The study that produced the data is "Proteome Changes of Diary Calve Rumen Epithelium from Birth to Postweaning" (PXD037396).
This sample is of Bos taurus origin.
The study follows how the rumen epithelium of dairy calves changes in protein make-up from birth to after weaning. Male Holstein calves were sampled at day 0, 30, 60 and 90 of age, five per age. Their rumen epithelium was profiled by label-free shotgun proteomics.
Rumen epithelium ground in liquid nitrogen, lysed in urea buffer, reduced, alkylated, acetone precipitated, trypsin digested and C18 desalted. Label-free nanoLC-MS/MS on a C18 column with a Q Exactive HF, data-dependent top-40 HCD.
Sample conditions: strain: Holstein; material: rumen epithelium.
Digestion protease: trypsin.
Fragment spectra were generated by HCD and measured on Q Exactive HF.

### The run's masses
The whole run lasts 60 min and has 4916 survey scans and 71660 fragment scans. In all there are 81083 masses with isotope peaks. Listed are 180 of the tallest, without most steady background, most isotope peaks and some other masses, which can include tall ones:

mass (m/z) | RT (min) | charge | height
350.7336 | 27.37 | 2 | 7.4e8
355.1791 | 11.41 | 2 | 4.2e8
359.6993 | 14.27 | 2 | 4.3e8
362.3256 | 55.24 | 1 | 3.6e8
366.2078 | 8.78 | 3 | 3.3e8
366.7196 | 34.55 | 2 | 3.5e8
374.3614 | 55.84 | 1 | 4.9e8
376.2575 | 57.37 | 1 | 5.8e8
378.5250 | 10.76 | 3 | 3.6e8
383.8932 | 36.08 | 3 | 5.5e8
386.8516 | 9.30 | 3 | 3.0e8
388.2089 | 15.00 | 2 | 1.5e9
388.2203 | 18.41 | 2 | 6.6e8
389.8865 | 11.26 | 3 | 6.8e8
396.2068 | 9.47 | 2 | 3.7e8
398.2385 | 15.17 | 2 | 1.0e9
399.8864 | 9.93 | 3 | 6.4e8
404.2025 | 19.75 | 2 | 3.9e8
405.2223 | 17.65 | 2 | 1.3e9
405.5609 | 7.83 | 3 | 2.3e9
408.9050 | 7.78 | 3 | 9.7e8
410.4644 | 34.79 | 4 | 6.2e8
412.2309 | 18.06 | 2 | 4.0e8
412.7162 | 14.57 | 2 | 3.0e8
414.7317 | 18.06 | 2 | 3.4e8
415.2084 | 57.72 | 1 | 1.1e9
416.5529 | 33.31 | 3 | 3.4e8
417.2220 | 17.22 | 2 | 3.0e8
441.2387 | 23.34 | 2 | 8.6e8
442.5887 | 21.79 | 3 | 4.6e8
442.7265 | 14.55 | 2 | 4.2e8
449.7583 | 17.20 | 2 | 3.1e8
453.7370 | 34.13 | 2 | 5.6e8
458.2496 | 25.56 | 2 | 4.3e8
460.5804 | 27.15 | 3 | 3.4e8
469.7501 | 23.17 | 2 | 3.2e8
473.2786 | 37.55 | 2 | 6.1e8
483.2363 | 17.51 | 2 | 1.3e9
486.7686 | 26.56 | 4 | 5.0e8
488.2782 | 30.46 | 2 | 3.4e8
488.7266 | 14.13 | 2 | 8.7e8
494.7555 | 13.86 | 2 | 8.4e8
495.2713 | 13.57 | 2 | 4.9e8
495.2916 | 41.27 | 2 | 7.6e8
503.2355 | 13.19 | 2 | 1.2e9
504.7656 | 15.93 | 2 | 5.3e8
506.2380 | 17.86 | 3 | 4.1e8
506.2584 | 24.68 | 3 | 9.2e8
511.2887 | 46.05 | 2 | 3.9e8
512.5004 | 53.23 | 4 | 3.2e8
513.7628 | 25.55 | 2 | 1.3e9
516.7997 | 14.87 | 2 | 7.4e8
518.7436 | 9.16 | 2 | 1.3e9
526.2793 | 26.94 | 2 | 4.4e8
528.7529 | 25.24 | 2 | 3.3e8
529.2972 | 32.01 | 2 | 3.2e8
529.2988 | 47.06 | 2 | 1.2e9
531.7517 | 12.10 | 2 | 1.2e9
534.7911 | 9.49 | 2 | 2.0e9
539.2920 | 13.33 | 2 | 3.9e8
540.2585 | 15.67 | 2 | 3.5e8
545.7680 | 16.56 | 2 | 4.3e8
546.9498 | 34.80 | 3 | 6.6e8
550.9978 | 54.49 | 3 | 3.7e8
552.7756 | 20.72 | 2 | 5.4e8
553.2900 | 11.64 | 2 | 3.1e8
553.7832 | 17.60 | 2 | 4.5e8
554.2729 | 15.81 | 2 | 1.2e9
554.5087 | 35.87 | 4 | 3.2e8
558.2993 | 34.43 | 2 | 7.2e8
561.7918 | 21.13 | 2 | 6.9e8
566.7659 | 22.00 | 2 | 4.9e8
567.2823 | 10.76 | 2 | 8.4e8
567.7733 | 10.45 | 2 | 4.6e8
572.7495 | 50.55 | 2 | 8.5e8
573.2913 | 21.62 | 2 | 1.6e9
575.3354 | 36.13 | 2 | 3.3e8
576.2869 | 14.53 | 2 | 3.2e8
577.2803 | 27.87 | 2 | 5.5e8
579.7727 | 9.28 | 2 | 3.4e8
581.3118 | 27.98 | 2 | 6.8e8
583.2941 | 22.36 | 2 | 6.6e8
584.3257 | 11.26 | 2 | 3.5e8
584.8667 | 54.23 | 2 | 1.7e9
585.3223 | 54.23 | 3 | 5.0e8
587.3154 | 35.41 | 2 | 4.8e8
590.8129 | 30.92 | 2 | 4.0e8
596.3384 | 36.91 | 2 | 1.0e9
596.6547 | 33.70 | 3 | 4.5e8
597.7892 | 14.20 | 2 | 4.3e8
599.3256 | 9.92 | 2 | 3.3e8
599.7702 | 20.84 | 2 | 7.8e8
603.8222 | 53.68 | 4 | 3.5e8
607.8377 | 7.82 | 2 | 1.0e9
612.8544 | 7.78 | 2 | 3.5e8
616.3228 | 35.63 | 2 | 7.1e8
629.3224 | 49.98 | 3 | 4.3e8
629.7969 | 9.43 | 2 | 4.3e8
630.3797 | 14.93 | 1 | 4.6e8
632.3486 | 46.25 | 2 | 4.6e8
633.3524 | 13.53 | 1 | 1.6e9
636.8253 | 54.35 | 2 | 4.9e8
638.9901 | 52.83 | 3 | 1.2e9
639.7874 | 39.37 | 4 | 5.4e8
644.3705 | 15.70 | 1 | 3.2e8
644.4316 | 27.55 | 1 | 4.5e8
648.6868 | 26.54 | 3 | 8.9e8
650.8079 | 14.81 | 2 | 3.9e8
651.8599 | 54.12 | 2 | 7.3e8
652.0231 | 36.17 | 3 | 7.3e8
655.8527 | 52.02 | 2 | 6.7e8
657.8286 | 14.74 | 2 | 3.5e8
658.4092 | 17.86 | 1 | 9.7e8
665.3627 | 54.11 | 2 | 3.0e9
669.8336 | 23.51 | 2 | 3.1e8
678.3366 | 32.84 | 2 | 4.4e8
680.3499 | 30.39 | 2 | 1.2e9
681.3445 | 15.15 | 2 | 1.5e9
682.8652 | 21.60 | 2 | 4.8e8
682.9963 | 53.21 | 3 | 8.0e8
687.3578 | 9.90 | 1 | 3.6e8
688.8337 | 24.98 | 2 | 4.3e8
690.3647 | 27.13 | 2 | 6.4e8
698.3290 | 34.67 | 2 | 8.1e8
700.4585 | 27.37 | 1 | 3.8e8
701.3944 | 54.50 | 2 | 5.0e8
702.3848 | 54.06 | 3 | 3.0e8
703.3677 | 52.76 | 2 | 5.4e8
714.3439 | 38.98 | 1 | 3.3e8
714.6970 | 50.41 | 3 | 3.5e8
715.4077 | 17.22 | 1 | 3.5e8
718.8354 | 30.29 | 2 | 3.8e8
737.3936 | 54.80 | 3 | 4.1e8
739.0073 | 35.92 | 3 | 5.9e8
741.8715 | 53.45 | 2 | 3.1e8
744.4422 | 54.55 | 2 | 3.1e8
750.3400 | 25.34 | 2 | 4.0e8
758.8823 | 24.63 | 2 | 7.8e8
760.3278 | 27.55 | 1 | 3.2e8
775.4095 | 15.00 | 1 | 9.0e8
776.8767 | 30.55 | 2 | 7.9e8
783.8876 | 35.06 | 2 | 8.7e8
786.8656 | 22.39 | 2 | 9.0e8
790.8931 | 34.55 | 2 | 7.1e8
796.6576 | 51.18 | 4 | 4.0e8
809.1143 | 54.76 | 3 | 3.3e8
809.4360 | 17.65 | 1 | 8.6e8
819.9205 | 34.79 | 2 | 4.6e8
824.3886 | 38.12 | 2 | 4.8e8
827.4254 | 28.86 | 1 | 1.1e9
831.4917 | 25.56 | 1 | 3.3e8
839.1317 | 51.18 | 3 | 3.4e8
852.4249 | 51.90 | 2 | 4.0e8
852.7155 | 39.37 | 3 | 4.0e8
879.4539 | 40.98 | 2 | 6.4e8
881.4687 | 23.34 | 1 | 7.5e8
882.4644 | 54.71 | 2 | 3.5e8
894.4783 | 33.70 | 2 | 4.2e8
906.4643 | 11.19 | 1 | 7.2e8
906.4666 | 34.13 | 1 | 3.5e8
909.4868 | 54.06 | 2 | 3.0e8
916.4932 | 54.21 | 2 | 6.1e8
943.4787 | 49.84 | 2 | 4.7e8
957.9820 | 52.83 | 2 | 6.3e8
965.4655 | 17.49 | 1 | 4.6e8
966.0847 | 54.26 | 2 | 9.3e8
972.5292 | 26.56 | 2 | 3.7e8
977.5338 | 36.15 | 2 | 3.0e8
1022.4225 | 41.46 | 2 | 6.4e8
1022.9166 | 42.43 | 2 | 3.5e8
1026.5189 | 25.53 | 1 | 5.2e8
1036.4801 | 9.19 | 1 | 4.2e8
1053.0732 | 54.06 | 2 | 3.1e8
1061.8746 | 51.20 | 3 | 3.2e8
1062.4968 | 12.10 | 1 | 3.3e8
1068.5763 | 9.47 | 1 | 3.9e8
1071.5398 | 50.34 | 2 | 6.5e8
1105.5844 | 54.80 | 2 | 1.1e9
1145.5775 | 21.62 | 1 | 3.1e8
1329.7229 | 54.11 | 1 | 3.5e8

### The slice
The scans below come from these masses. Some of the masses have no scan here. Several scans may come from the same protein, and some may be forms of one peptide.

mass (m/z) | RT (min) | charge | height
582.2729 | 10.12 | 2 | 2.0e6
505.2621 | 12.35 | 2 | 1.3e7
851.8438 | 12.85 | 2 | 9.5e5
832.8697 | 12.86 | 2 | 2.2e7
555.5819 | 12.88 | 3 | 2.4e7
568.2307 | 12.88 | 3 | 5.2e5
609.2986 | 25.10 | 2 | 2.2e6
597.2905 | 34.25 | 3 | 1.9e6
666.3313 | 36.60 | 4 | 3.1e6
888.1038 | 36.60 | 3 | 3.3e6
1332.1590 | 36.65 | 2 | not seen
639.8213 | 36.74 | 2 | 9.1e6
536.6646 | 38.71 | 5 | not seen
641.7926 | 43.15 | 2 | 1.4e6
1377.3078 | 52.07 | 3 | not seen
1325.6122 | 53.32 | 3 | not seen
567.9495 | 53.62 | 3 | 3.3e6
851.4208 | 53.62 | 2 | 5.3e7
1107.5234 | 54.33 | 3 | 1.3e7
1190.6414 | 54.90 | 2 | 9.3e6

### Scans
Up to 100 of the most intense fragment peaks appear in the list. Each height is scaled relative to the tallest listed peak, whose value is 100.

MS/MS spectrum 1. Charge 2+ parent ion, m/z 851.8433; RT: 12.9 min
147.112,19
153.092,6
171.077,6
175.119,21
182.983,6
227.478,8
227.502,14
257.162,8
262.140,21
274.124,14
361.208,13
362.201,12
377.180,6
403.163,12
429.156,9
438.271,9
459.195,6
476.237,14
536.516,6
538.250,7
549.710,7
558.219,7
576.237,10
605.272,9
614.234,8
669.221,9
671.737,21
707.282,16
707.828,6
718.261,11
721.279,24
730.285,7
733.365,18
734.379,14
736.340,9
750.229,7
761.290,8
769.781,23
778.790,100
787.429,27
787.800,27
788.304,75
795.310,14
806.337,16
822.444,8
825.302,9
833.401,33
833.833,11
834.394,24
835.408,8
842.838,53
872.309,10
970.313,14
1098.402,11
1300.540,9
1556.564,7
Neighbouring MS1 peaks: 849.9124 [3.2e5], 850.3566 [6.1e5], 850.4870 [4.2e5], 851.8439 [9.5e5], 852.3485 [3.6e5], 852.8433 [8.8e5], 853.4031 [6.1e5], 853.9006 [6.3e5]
Peptide candidates: {"LC(cam)EVEEGDKEDVDK with a calcium ion in place of two protons (+37.947 Da) (unlocalised)": 0.90}
Source protein: Aldehyde dehydrogenase 1A1 (ALDH1A1, P48644)
Marked peaks:
147.112  y1
262.140  y2
274.124  b2
361.208  y3
403.163  b3
476.237  y4
549.710  b9²⁺
605.272  y5
614.234  b10²⁺
669.221  b5
671.737  b11²⁺
721.279  b12²⁺
733.365  y6
769.781  b13-H2O²⁺
778.790  b13²⁺
795.310  y13²⁺
842.838  precursor-H2O²⁺
970.313  b8
1098.402  b9
1300.540  y11
1556.564  b13

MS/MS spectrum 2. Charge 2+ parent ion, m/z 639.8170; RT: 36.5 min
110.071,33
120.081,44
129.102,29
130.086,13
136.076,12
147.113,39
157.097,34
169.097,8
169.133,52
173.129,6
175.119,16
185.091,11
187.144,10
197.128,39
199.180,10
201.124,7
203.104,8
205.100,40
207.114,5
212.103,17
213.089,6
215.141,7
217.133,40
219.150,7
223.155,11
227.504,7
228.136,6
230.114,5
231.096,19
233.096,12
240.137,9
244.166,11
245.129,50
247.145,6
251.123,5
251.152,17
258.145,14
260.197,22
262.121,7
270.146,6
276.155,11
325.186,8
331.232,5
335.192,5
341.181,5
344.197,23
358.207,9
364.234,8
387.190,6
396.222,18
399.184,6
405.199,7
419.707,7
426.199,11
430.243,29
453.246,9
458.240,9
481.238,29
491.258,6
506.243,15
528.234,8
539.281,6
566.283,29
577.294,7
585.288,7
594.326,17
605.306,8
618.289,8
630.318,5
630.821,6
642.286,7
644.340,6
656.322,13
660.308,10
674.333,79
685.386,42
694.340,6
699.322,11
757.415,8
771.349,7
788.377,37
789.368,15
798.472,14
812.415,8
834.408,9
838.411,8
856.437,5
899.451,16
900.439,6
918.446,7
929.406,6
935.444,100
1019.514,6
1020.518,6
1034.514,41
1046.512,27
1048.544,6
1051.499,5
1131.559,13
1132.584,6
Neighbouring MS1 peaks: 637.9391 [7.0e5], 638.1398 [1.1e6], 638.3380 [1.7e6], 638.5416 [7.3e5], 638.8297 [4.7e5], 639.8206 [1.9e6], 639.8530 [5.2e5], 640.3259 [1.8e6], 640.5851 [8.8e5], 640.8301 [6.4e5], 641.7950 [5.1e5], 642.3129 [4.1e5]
Peptide candidates: {"FPVFNPATEEK": 0.90}
Source protein: Aldehyde dehydrogenase 1A1 (ALDH1A1, P48644)
Marked peaks:
120.081  imm. F
129.102  y1-H2O
130.086  y1-NH3
147.113  y1
217.133  a2
245.129  b2
258.145  y2-H2O
270.146  int PAT
276.155  y2
344.197  b3
387.190  y3-H2O
399.184  int PATE
405.199  y3
458.240  int PVFN
491.258  b4
506.243  y4
566.283  y10²⁺
605.306  b5
630.821  precursor-H2O²⁺
656.322  y6-H2O
674.333  y6
771.349  y7-NH3
788.377  y7
856.437  b8-H2O
935.444  y8
1034.514  y9
1131.559  y10

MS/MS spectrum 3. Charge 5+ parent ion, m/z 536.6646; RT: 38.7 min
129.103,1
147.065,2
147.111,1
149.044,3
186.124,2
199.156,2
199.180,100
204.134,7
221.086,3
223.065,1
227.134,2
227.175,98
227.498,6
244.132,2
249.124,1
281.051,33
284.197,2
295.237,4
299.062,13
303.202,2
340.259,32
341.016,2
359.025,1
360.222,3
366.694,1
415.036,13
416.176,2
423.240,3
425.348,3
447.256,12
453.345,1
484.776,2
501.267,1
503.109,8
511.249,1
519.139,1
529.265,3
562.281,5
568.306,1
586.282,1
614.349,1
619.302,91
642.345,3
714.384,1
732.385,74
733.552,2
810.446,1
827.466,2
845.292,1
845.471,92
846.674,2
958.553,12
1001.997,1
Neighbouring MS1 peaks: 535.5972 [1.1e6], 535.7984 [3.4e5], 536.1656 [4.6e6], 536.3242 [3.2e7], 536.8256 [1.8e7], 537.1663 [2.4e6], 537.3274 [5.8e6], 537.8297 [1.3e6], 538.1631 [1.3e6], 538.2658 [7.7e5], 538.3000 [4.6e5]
Peptide candidates: {"MGTRDDEYDYLFKVVLIGDSGVGK selected as M+2": 0.90}
Source protein: Ras-related protein Rab-11B (RAB11B, Q3MHP2) (or a close relative)
Marked peaks:
129.103  y1-H2O
147.111  y1
186.124  y2-H2O
199.180  int LI-CO
204.134  y2
227.175  int LI
284.197  int LIG
303.202  y3
360.222  y4
366.694  y8²⁺
423.240  y9²⁺
447.256  y5
562.281  y6
619.302  y7
732.385  y8
827.466  y9-H2O
845.471  y9

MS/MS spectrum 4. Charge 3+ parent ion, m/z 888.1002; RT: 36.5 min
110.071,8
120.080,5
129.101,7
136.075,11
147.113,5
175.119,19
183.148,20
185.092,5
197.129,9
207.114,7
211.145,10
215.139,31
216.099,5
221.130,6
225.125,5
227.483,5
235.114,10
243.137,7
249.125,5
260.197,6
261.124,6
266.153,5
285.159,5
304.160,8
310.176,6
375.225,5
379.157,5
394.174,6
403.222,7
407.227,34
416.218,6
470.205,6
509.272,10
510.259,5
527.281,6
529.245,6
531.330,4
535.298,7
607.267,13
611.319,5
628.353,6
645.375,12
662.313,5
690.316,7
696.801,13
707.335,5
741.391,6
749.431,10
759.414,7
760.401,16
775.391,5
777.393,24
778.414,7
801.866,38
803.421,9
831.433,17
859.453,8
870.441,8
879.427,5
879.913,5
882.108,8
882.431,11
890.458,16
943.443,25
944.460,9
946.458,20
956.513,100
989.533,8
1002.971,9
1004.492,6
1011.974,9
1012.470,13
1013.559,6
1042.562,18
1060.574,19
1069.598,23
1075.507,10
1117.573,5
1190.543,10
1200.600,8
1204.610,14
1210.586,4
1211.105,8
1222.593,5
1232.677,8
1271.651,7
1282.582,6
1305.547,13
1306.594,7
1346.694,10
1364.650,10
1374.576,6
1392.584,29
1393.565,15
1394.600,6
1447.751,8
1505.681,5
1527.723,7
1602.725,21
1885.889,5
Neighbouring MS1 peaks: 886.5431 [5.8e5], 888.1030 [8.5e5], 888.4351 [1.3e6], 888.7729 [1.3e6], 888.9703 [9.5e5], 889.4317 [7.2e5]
Peptide candidates: {"EIGNLLHPSVPISDDEDADNKVER": 0.99}
Source protein: Serine--tRNA ligase, cytoplasmic (SARS1, Q9GMB8)
Marked peaks:
110.071  imm. H
175.119  y1
183.148  int PI-CO
185.092  int PS
197.129  int VP
211.145  int PI
215.139  a2
225.125  b2-H2O
243.137  b2
285.159  int IGN
304.160  y2
416.218  y7²⁺
509.272  b5-H2O
510.259  b5-NH3
527.281  b5
529.245  y9-H2O²⁺
531.330  y4
628.353  y5-NH3
645.375  y5
696.801  y12²⁺
759.414  b7-H2O
760.401  y6
801.866  y14²⁺
831.433  y7
882.108  precursor-H2O³⁺
882.431  precursor-NH3³⁺
943.443  y17²⁺
946.458  y8
1002.971  y18-H2O²⁺
1011.974  y18²⁺
1012.470  y18²⁺ isotope
1042.562  b10-H2O
1060.574  b10
1075.507  y9
1190.543  y10
1210.586  y22²⁺
1305.547  y11
1374.576  y12-H2O
1392.584  y12
1505.681  y13
1602.725  y14
1885.889  y17
Probable second peptide in the scan: ISQTNYIPTQQDVLR [z=2] - b6 707.335, y8 956.513, y9 1069.598, y12 1447.751

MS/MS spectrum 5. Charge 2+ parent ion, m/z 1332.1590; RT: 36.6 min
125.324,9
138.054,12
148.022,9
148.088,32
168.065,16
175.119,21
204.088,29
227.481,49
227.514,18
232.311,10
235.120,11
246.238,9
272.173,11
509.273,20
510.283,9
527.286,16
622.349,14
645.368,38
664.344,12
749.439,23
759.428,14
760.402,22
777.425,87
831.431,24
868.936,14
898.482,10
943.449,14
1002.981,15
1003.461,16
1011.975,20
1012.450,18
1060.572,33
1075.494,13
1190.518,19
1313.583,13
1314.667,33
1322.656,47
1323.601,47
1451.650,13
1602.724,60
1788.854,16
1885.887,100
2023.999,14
Peptide candidates: {"EIGNLLHPSVPISDDEDADNKVER selected as M+1": 0.90}
Source protein: Serine--tRNA ligase, cytoplasmic (SARS1, Q9GMB8)
Marked peaks:
175.119  y1
235.120  int HP
509.273  b5-H2O
527.286  b5
622.349  b6-H2O
645.368  y5
759.428  b7-H2O
760.402  y6
777.425  b7
831.431  y7
943.449  y17²⁺
1002.981  y18-H2O²⁺
1003.461  y18-NH3²⁺
1011.975  y18²⁺
1060.572  b10
1075.494  y9
1190.518  y10
1322.656  precursor-H2O²⁺
1602.724  y14
1788.854  y16
1885.887  y17

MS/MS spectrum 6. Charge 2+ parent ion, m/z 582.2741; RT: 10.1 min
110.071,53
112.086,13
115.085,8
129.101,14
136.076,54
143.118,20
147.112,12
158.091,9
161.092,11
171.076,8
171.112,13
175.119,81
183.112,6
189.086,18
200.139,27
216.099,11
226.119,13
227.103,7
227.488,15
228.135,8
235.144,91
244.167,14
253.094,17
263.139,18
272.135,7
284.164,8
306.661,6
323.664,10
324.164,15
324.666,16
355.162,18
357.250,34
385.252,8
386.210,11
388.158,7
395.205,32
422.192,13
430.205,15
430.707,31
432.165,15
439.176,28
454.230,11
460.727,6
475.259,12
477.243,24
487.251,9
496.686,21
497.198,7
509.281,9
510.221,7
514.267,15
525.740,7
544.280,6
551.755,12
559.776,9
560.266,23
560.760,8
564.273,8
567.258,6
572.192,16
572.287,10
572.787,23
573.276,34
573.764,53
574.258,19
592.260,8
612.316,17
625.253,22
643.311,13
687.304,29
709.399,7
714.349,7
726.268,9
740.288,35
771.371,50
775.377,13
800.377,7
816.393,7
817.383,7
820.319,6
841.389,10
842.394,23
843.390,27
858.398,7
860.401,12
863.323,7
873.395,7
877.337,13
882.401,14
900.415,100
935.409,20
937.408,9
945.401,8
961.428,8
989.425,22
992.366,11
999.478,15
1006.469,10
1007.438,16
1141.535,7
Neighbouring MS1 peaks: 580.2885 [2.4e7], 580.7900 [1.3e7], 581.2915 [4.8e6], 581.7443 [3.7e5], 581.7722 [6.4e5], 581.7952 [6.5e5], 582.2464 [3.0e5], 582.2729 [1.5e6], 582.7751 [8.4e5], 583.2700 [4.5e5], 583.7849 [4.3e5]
Peptide candidates: {"YVEGAEQGGPR selected as M+1": 0.85, "another sequence or form": 0.15}
Marked peaks:
112.086  imm. R-NH3
136.076  imm. Y
158.091  y1-NH3
175.119  y1
235.144  a2
263.139  b2
386.210  y4
514.267  y5
643.311  y6
714.349  y7
771.371  y8
882.401  y9-H2O
900.415  y9
999.478  y10

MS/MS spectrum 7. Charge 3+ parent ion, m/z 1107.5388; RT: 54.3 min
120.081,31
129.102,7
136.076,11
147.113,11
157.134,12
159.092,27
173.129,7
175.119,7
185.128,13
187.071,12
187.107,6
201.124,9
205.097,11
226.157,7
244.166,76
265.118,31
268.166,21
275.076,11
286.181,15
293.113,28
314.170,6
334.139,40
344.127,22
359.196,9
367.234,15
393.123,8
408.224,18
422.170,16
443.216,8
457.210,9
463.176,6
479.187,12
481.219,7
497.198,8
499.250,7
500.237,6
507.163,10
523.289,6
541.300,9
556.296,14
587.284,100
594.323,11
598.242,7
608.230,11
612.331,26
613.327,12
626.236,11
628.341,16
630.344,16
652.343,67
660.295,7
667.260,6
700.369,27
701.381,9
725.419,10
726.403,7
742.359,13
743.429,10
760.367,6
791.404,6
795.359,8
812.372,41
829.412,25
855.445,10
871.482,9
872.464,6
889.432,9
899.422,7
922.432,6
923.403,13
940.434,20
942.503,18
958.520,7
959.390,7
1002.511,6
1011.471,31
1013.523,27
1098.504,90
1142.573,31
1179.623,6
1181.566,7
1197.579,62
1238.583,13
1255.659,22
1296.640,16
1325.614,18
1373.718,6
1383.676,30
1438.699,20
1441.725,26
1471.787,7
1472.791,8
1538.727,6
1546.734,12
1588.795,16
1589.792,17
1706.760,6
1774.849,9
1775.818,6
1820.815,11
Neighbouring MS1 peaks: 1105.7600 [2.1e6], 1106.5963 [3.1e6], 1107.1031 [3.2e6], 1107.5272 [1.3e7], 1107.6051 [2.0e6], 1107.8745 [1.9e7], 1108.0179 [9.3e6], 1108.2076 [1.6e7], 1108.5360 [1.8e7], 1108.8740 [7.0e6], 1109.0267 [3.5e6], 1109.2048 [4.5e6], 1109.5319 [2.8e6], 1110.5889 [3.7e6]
Peptide candidates: {"AITVSSALQSGTVWVNC(cam)YSVVSAQC(cam)PFGGFK": 0.99}
Source protein: Aldehyde dehydrogenase 1A1 (ALDH1A1, P48644)
Marked peaks:
120.081  imm. F
129.102  y1-H2O
136.076  imm. Y
147.113  y1
157.134  a2
159.092  imm. W
173.129  int TV-CO
185.128  b2
187.107  int VS
201.124  int TV
205.097  int FG
268.166  b3-H2O
367.234  b4-H2O
408.224  y4
541.300  b6-H2O
612.331  b7-H2O
630.344  b7
652.343  y6
725.419  b8-H2O
743.429  b8
795.359  y7-NH3
812.372  y7
871.482  b9
923.403  y8-NH3
940.434  y8
958.520  b10
1011.471  y9
1098.504  y10
1197.579  y11
1296.640  y12
1383.676  y13
1546.734  y14
1706.760  y15
1820.815  y16

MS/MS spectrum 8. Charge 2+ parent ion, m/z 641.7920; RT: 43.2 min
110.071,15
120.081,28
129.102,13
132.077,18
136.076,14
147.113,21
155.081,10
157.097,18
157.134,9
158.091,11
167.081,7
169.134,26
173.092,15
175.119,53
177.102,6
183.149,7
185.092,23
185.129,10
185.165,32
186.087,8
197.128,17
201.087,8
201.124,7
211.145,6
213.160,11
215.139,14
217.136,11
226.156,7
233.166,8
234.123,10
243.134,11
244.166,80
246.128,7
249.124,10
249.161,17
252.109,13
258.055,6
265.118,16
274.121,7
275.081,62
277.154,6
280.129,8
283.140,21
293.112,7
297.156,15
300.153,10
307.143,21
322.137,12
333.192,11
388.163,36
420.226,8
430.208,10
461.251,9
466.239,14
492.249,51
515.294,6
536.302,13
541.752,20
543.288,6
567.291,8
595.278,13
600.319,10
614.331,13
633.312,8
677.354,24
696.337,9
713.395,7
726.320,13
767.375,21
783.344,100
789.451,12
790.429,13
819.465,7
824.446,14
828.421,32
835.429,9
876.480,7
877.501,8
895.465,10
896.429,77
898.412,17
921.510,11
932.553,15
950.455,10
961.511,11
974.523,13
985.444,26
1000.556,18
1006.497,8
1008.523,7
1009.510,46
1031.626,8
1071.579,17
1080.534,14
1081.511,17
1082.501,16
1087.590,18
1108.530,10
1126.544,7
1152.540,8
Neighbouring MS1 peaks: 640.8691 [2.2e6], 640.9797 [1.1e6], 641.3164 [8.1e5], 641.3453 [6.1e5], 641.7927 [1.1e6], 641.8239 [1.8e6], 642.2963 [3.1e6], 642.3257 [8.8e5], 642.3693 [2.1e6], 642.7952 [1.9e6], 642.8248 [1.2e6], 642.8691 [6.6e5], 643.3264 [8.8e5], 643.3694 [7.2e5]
Peptide candidates: {"EAPSMAEFLC(cam)K": 0.90}
Source protein: 1-acylglycerol-3-phosphate O-acyltransferase 5 (AGPAT5, A0A3S5ZPU2)
Marked peaks:
120.081  imm. F
129.102  y1-H2O
147.113  y1
173.092  a2
201.087  b2
280.129  b3-H2O
307.143  y2
420.226  y3
541.752  y9²⁺
567.291  y4
696.337  y5
767.375  y6
898.412  y7
985.444  y8
1082.501  y9

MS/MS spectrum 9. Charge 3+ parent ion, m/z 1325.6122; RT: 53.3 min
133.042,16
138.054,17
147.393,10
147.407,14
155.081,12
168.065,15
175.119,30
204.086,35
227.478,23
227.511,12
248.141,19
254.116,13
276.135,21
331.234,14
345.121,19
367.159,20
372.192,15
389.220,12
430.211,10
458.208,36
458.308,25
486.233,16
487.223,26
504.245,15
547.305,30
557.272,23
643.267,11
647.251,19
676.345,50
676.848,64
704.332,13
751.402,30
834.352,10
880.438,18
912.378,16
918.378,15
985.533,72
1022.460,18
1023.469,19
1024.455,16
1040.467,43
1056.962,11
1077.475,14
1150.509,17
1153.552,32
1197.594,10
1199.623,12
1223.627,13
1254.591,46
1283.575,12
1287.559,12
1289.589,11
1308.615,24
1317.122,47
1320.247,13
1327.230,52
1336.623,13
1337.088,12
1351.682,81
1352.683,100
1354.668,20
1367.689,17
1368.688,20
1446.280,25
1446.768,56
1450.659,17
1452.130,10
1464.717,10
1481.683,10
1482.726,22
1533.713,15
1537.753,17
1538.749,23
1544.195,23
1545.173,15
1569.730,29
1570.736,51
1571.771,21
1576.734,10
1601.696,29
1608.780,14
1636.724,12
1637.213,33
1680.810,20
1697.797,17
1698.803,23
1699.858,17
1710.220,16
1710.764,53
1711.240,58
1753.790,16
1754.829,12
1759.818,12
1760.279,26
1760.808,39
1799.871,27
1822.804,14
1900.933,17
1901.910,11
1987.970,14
Peptide candidates: {"VDIDEFDENKFVDEQEEAAAAAGEPGPDPSEVDGLLR selected as M+1": 0.60, "another sequence or form": 0.40}
Source protein: Actin-related protein 2/3 complex subunit 5-like protein (ARPC5L, Q5E963), if the peptide is right
Marked peaks:
175.119  y1
458.308  y4
676.345  y13²⁺
676.848  y13²⁺ isotope
834.352  b7
985.533  y9
1351.682  y13
1352.683  y13 isotope
1537.753  y15
1538.749  y15 isotope
1570.736  y30²⁺
1608.780  y16

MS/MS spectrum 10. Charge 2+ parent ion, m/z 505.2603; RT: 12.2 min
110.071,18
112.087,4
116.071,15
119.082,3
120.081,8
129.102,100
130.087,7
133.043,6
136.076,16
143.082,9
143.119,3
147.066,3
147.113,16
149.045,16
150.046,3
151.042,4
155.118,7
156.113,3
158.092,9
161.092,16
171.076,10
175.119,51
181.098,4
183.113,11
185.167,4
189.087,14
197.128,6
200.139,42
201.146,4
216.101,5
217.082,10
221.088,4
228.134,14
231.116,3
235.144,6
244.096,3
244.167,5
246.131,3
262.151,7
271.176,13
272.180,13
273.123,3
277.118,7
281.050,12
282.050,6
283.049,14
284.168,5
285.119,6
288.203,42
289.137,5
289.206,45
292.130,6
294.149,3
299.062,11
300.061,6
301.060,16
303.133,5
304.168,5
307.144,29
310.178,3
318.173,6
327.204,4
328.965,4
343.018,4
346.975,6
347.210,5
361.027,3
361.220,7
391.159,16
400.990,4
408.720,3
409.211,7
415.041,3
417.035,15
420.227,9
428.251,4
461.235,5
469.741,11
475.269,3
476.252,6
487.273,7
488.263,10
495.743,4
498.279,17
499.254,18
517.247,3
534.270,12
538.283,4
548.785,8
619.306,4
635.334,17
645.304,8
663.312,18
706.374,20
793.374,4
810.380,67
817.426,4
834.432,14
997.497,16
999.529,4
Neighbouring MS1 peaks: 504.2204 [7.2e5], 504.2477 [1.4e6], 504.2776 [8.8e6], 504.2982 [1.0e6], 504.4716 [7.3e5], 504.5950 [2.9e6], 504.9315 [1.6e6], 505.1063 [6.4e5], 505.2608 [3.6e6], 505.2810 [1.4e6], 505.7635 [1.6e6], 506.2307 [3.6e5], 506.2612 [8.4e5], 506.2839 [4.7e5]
Peptide candidates: {"AKFENLC(cam)K": 0.99}
Source protein: Heat shock protein HSP 90-beta (HSP90AB1, Q76LV1)
Marked peaks:
120.081  imm. F
129.102  y1-H2O
130.087  y1-NH3
133.043  imm. C(cam)
147.113  y1
183.113  b2-NH3
200.139  b2
307.144  y2
347.210  b3
391.159  int FEN
420.227  y3
469.741  y7²⁺
476.252  b4
517.247  y4-NH3
534.270  y4
645.304  y5-H2O
663.312  y5
810.380  y6

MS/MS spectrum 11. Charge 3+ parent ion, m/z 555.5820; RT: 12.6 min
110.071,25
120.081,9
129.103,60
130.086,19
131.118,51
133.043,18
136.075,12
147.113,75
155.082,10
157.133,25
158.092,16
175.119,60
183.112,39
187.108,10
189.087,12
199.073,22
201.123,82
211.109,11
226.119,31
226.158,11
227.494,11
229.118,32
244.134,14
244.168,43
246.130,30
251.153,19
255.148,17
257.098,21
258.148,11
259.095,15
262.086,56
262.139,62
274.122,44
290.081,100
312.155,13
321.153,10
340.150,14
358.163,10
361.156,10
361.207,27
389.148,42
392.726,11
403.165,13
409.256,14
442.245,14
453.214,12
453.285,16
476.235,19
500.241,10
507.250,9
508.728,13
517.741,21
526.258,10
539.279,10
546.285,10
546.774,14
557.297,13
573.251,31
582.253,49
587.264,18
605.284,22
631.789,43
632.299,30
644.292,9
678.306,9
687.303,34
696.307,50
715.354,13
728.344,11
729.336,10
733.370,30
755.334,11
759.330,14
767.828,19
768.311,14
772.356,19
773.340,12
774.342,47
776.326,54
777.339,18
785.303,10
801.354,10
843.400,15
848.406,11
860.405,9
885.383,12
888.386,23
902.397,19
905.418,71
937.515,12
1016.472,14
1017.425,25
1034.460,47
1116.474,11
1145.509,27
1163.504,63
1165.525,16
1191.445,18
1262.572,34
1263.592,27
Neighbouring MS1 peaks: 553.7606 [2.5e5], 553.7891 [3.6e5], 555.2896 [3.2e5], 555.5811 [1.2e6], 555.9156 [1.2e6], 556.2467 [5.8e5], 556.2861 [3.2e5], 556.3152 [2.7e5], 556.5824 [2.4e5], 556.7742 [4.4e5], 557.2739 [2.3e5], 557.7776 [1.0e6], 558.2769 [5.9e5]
Against scan 1, the neutral mass is about 37.95 Da lighter. The peaks in common include that scan's b2, b3, y1, y2, y3, y4, y5 and y6. Moved by the same mass, divided by the ion's charge: scan 1's y11 to 1262.572, y13²⁺ to 776.326.
Peptide candidates: {"LC(cam)EVEEGDKEDVDK": 0.99}
Source protein: Aldehyde dehydrogenase 1A1 (ALDH1A1, P48644)
Marked peaks:
129.103  y1-H2O
130.086  y1-NH3
133.043  imm. C(cam)
147.113  y1
201.123  int EV-CO
211.109  int EV-H2O
229.118  int EV
246.130  a2
262.086  int C(cam)E-CO
262.139  y2
274.122  b2
290.081  int C(cam)E
340.150  int EVE-H2O
358.163  int EVE
361.207  y3
389.148  int C(cam)EV
403.165  b3
453.214  y8²⁺
476.235  y4
508.728  y9-H2O²⁺
517.741  y9²⁺
573.251  y10-H2O²⁺
582.253  y10²⁺
587.264  y5-H2O
605.284  y5
631.789  y11²⁺
687.303  y12-H2O²⁺
696.307  y12²⁺
715.354  y6-H2O
733.370  y6
776.326  y13²⁺
848.406  y7
888.386  y8-NH3
905.418  y8
1017.425  y9-NH3
1034.460  y9
1163.504  y10
1262.572  y11

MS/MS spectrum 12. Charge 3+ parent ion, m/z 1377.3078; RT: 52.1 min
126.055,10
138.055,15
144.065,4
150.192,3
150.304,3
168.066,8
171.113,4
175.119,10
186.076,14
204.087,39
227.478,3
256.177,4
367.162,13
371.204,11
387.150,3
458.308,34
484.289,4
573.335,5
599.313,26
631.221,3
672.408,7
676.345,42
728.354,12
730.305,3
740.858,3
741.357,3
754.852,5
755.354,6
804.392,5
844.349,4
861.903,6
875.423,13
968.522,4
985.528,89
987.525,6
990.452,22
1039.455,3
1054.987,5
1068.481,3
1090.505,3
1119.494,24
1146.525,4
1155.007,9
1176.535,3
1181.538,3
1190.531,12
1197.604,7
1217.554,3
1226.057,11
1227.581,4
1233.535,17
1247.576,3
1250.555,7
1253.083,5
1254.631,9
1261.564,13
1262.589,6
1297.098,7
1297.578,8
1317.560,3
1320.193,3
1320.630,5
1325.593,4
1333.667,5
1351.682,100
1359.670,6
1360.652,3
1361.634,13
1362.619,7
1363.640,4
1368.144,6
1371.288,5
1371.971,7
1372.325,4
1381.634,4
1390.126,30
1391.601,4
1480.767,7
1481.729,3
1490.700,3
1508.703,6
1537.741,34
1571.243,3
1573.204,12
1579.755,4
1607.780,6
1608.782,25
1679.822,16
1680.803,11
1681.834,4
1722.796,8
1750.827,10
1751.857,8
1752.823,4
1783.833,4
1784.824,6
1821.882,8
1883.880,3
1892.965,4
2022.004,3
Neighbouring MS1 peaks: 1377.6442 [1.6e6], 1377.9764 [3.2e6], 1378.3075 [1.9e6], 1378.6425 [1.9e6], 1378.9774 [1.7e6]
Peptide candidates: {"RVDIDEFDENKFVDEQEEAAAAAGEPGPDPSEVDGLLR": 0.99}
Source protein: Actin-related protein 2/3 complex subunit 5-like protein (ARPC5L, Q5E963)
Marked peaks:
171.113  int GL
175.119  y1
256.177  b2
367.162  int PGPD
371.204  b3
387.150  int EQE
458.308  y4
484.289  b4
573.335  y5
599.313  b5
672.408  y6
676.345  y13²⁺
728.354  b6
740.858  y14²⁺
741.357  y14²⁺ isotope
754.852  b12²⁺
755.354  b12²⁺ isotope
804.392  b13²⁺
861.903  b14²⁺
875.423  b7
985.528  y9
990.452  b8
1054.987  b17²⁺
1119.494  b9
1155.007  b19²⁺
1181.538  b20-H2O²⁺
1190.531  b20²⁺
1197.604  y11
1217.554  b21-NH3²⁺
1226.057  b21²⁺
1233.535  b10
1253.083  y25-H2O²⁺
1254.631  y12
1261.564  b22²⁺
1297.098  b23²⁺
1325.593  b24²⁺
1333.667  y13-H2O
1351.682  y13
1361.634  b11
1371.288  precursor-H2O³⁺
1390.126  b25²⁺
1490.700  b12-H2O
1508.703  b12
1537.741  y15
1573.204  b29²⁺
1607.780  b13
1608.782  y16
1679.822  y17
1722.796  b14
1821.882  y19
2022.004  y21

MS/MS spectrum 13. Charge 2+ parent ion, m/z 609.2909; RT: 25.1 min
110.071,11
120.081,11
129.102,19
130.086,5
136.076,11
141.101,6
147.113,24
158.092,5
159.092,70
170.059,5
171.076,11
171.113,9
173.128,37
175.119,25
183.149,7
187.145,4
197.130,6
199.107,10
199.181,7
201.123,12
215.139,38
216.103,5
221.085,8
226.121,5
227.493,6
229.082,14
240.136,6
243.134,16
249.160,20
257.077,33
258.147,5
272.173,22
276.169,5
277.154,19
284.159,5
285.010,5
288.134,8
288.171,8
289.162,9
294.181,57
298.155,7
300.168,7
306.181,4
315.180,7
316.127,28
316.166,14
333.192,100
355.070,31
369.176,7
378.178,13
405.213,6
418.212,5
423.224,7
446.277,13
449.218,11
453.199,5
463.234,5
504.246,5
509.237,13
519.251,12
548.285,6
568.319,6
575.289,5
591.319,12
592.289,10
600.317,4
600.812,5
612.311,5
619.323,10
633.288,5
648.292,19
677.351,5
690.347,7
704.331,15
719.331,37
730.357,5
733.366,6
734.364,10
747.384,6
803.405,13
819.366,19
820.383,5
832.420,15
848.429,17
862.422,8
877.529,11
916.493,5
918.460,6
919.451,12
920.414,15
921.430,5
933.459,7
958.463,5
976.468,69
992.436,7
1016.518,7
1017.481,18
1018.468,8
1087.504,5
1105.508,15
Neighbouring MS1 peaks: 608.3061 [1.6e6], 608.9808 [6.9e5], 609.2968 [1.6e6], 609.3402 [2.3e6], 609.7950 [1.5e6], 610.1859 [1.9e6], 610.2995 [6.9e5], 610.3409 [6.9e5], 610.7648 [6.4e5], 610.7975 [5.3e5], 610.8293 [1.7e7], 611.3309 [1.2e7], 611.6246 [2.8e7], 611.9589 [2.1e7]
Peptide candidates: {"SLPTWENENK": 0.99}
Source protein: Cellular retinoic acid-binding protein 1 (CRABP1, P62964)
Marked peaks:
129.102  y1-H2O
130.086  y1-NH3
147.113  y1
159.092  imm. W
173.128  a2
201.123  b2
504.246  y4
509.237  y8²⁺
633.288  y5
819.366  y6
920.414  y7
1017.481  y8

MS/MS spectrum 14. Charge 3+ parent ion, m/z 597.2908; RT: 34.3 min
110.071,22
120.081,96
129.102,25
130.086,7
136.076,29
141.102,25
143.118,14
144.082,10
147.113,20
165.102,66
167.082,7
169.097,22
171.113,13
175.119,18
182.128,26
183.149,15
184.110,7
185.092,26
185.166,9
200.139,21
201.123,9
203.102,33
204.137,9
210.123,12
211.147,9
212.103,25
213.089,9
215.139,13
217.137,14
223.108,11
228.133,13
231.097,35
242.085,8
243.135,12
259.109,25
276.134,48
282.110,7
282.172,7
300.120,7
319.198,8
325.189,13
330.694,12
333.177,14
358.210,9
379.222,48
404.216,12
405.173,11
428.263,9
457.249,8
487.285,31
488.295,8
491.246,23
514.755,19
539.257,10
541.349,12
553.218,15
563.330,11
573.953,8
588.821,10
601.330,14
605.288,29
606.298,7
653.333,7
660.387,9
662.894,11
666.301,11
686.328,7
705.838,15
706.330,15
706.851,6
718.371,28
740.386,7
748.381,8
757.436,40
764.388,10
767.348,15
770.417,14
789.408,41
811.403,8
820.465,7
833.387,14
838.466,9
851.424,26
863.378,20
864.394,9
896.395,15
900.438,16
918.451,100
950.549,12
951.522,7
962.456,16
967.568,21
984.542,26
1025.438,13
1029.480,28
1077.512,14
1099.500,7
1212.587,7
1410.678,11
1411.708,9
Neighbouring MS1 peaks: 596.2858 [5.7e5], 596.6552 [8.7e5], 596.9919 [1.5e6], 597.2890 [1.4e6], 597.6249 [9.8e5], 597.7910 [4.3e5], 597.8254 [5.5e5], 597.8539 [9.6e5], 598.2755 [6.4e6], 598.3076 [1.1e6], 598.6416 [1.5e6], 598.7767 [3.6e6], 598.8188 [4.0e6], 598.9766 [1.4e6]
Peptide candidates: {"APPNPTLEHFYMTSGK": 0.99}
Source protein: Ceramide synthase 2 (CERS2, Q3ZBF8)
Marked peaks:
110.071  imm. H
120.081  imm. F
129.102  y1-H2O
130.086  y1-NH3
136.076  imm. Y
141.102  a2
147.113  y1
169.097  b2
204.137  y2
686.328  y6
705.838  y12²⁺
811.403  y14²⁺
833.387  y7
1099.500  y9
1212.587  y10
1410.678  y12

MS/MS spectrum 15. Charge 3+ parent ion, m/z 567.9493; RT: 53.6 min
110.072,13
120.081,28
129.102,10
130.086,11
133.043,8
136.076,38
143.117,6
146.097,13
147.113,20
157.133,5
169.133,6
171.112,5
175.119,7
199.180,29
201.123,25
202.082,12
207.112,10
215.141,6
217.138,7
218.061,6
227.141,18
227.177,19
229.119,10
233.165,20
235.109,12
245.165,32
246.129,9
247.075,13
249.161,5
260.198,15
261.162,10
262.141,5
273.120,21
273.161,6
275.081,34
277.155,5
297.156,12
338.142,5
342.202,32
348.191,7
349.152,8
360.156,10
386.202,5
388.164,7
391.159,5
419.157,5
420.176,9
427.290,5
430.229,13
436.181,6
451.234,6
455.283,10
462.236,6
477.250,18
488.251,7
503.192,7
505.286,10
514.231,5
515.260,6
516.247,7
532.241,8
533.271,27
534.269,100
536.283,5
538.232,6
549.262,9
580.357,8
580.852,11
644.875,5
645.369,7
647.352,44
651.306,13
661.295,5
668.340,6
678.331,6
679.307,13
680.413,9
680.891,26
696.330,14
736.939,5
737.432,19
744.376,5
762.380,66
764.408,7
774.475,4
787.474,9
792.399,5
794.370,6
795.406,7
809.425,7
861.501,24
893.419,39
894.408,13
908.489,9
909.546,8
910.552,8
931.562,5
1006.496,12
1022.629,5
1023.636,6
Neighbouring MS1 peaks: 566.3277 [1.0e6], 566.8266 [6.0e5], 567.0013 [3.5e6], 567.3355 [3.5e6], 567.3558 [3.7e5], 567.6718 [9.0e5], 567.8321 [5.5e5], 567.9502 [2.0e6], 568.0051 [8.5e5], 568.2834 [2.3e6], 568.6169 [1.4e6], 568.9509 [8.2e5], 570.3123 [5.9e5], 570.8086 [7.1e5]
Peptide candidates: {"LFSNAYLMDLGGC(cam)IK": 0.99}
Source protein: Aldehyde dehydrogenase 1A1 (ALDH1A1, P48644)
Marked peaks:
120.081  imm. F
129.102  y1-H2O
130.086  y1-NH3
133.043  imm. C(cam)
136.076  imm. Y
143.117  int LG-CO
147.113  y1
171.112  int LG
201.123  int DL-CO
202.082  int SN
207.112  int FS-CO
229.119  int DL
233.165  a2
235.109  int FS
247.075  int MD
249.161  int YL-CO
260.198  y2
261.162  b2
273.120  int SNA
275.081  int GGC(cam)
277.155  int YL
348.191  b3
349.152  int FSN
360.156  int LMD
388.164  int LGGC(cam)
436.181  int SNAY
462.236  b4
477.250  y4
515.260  b5-H2O
516.247  b5-NH3
533.271  b5
534.269  y5
647.352  y6
668.340  a6
678.331  b6-H2O
679.307  b6-NH3
696.330  b6
744.376  y7-H2O
762.380  y7
792.399  b7-NH3
809.425  b7
893.419  y8
1006.496  y9

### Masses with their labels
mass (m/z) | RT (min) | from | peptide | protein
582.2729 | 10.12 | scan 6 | YVEGAEQGGPR selected as M+1 | -
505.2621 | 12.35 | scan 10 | AKFENLC(cam)K | HSP90AB1
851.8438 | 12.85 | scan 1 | LC(cam)EVEEGDKEDVDK + a calcium ion in place of two protons (+37.947 Da) (site open) | ALDH1A1
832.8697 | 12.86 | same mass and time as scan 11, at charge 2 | LC(cam)EVEEGDKEDVDK | ALDH1A1
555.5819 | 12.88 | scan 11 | LC(cam)EVEEGDKEDVDK | ALDH1A1
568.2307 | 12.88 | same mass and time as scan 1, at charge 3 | LC(cam)EVEEGDKEDVDK with a calcium ion in place of two protons (+37.947 Da); the site is not settled | ALDH1A1
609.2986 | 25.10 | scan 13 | SLPTWENENK | CRABP1
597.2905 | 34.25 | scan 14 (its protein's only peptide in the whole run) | APPNPTLEHFYMTSGK | CERS2 (rests on one peptide)
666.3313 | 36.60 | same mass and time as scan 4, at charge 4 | EIGNLLHPSVPISDDEDADNKVER | SARS1
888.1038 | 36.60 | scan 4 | EIGNLLHPSVPISDDEDADNKVER | SARS1
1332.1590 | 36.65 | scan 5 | EIGNLLHPSVPISDDEDADNKVER selected as M+1 | SARS1
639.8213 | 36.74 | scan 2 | FPVFNPATEEK | ALDH1A1
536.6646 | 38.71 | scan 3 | MGTRDDEYDYLFKVVLIGDSGVGK selected as M+2 | RAB11B (or a close relative)
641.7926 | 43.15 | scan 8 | EAPSMAEFLC(cam)K | AGPAT5
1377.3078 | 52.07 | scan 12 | RVDIDEFDENKFVDEQEEAAAAAGEPGPDPSEVDGLLR | ARPC5L
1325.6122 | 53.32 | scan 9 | VDIDEFDENKFVDEQEEAAAAAGEPGPDPSEVDGLLR selected as M+1 (uncertain) | ARPC5L, if the peptide is right
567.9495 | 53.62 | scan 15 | LFSNAYLMDLGGC(cam)IK | ALDH1A1
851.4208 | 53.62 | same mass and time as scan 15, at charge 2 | LFSNAYLMDLGGC(cam)IK | ALDH1A1
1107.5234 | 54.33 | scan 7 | AITVSSALQSGTVWVNC(cam)YSVVSAQC(cam)PFGGFK | ALDH1A1
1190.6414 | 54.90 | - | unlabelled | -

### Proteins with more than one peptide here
- Scans 1, 2, 7, 11 and 15: 4 peptides of Aldehyde dehydrogenase 1A1 (ALDH1A1, P48644). These scans cover residues 38-62, 114-128 and 440-470 of its 501 residues.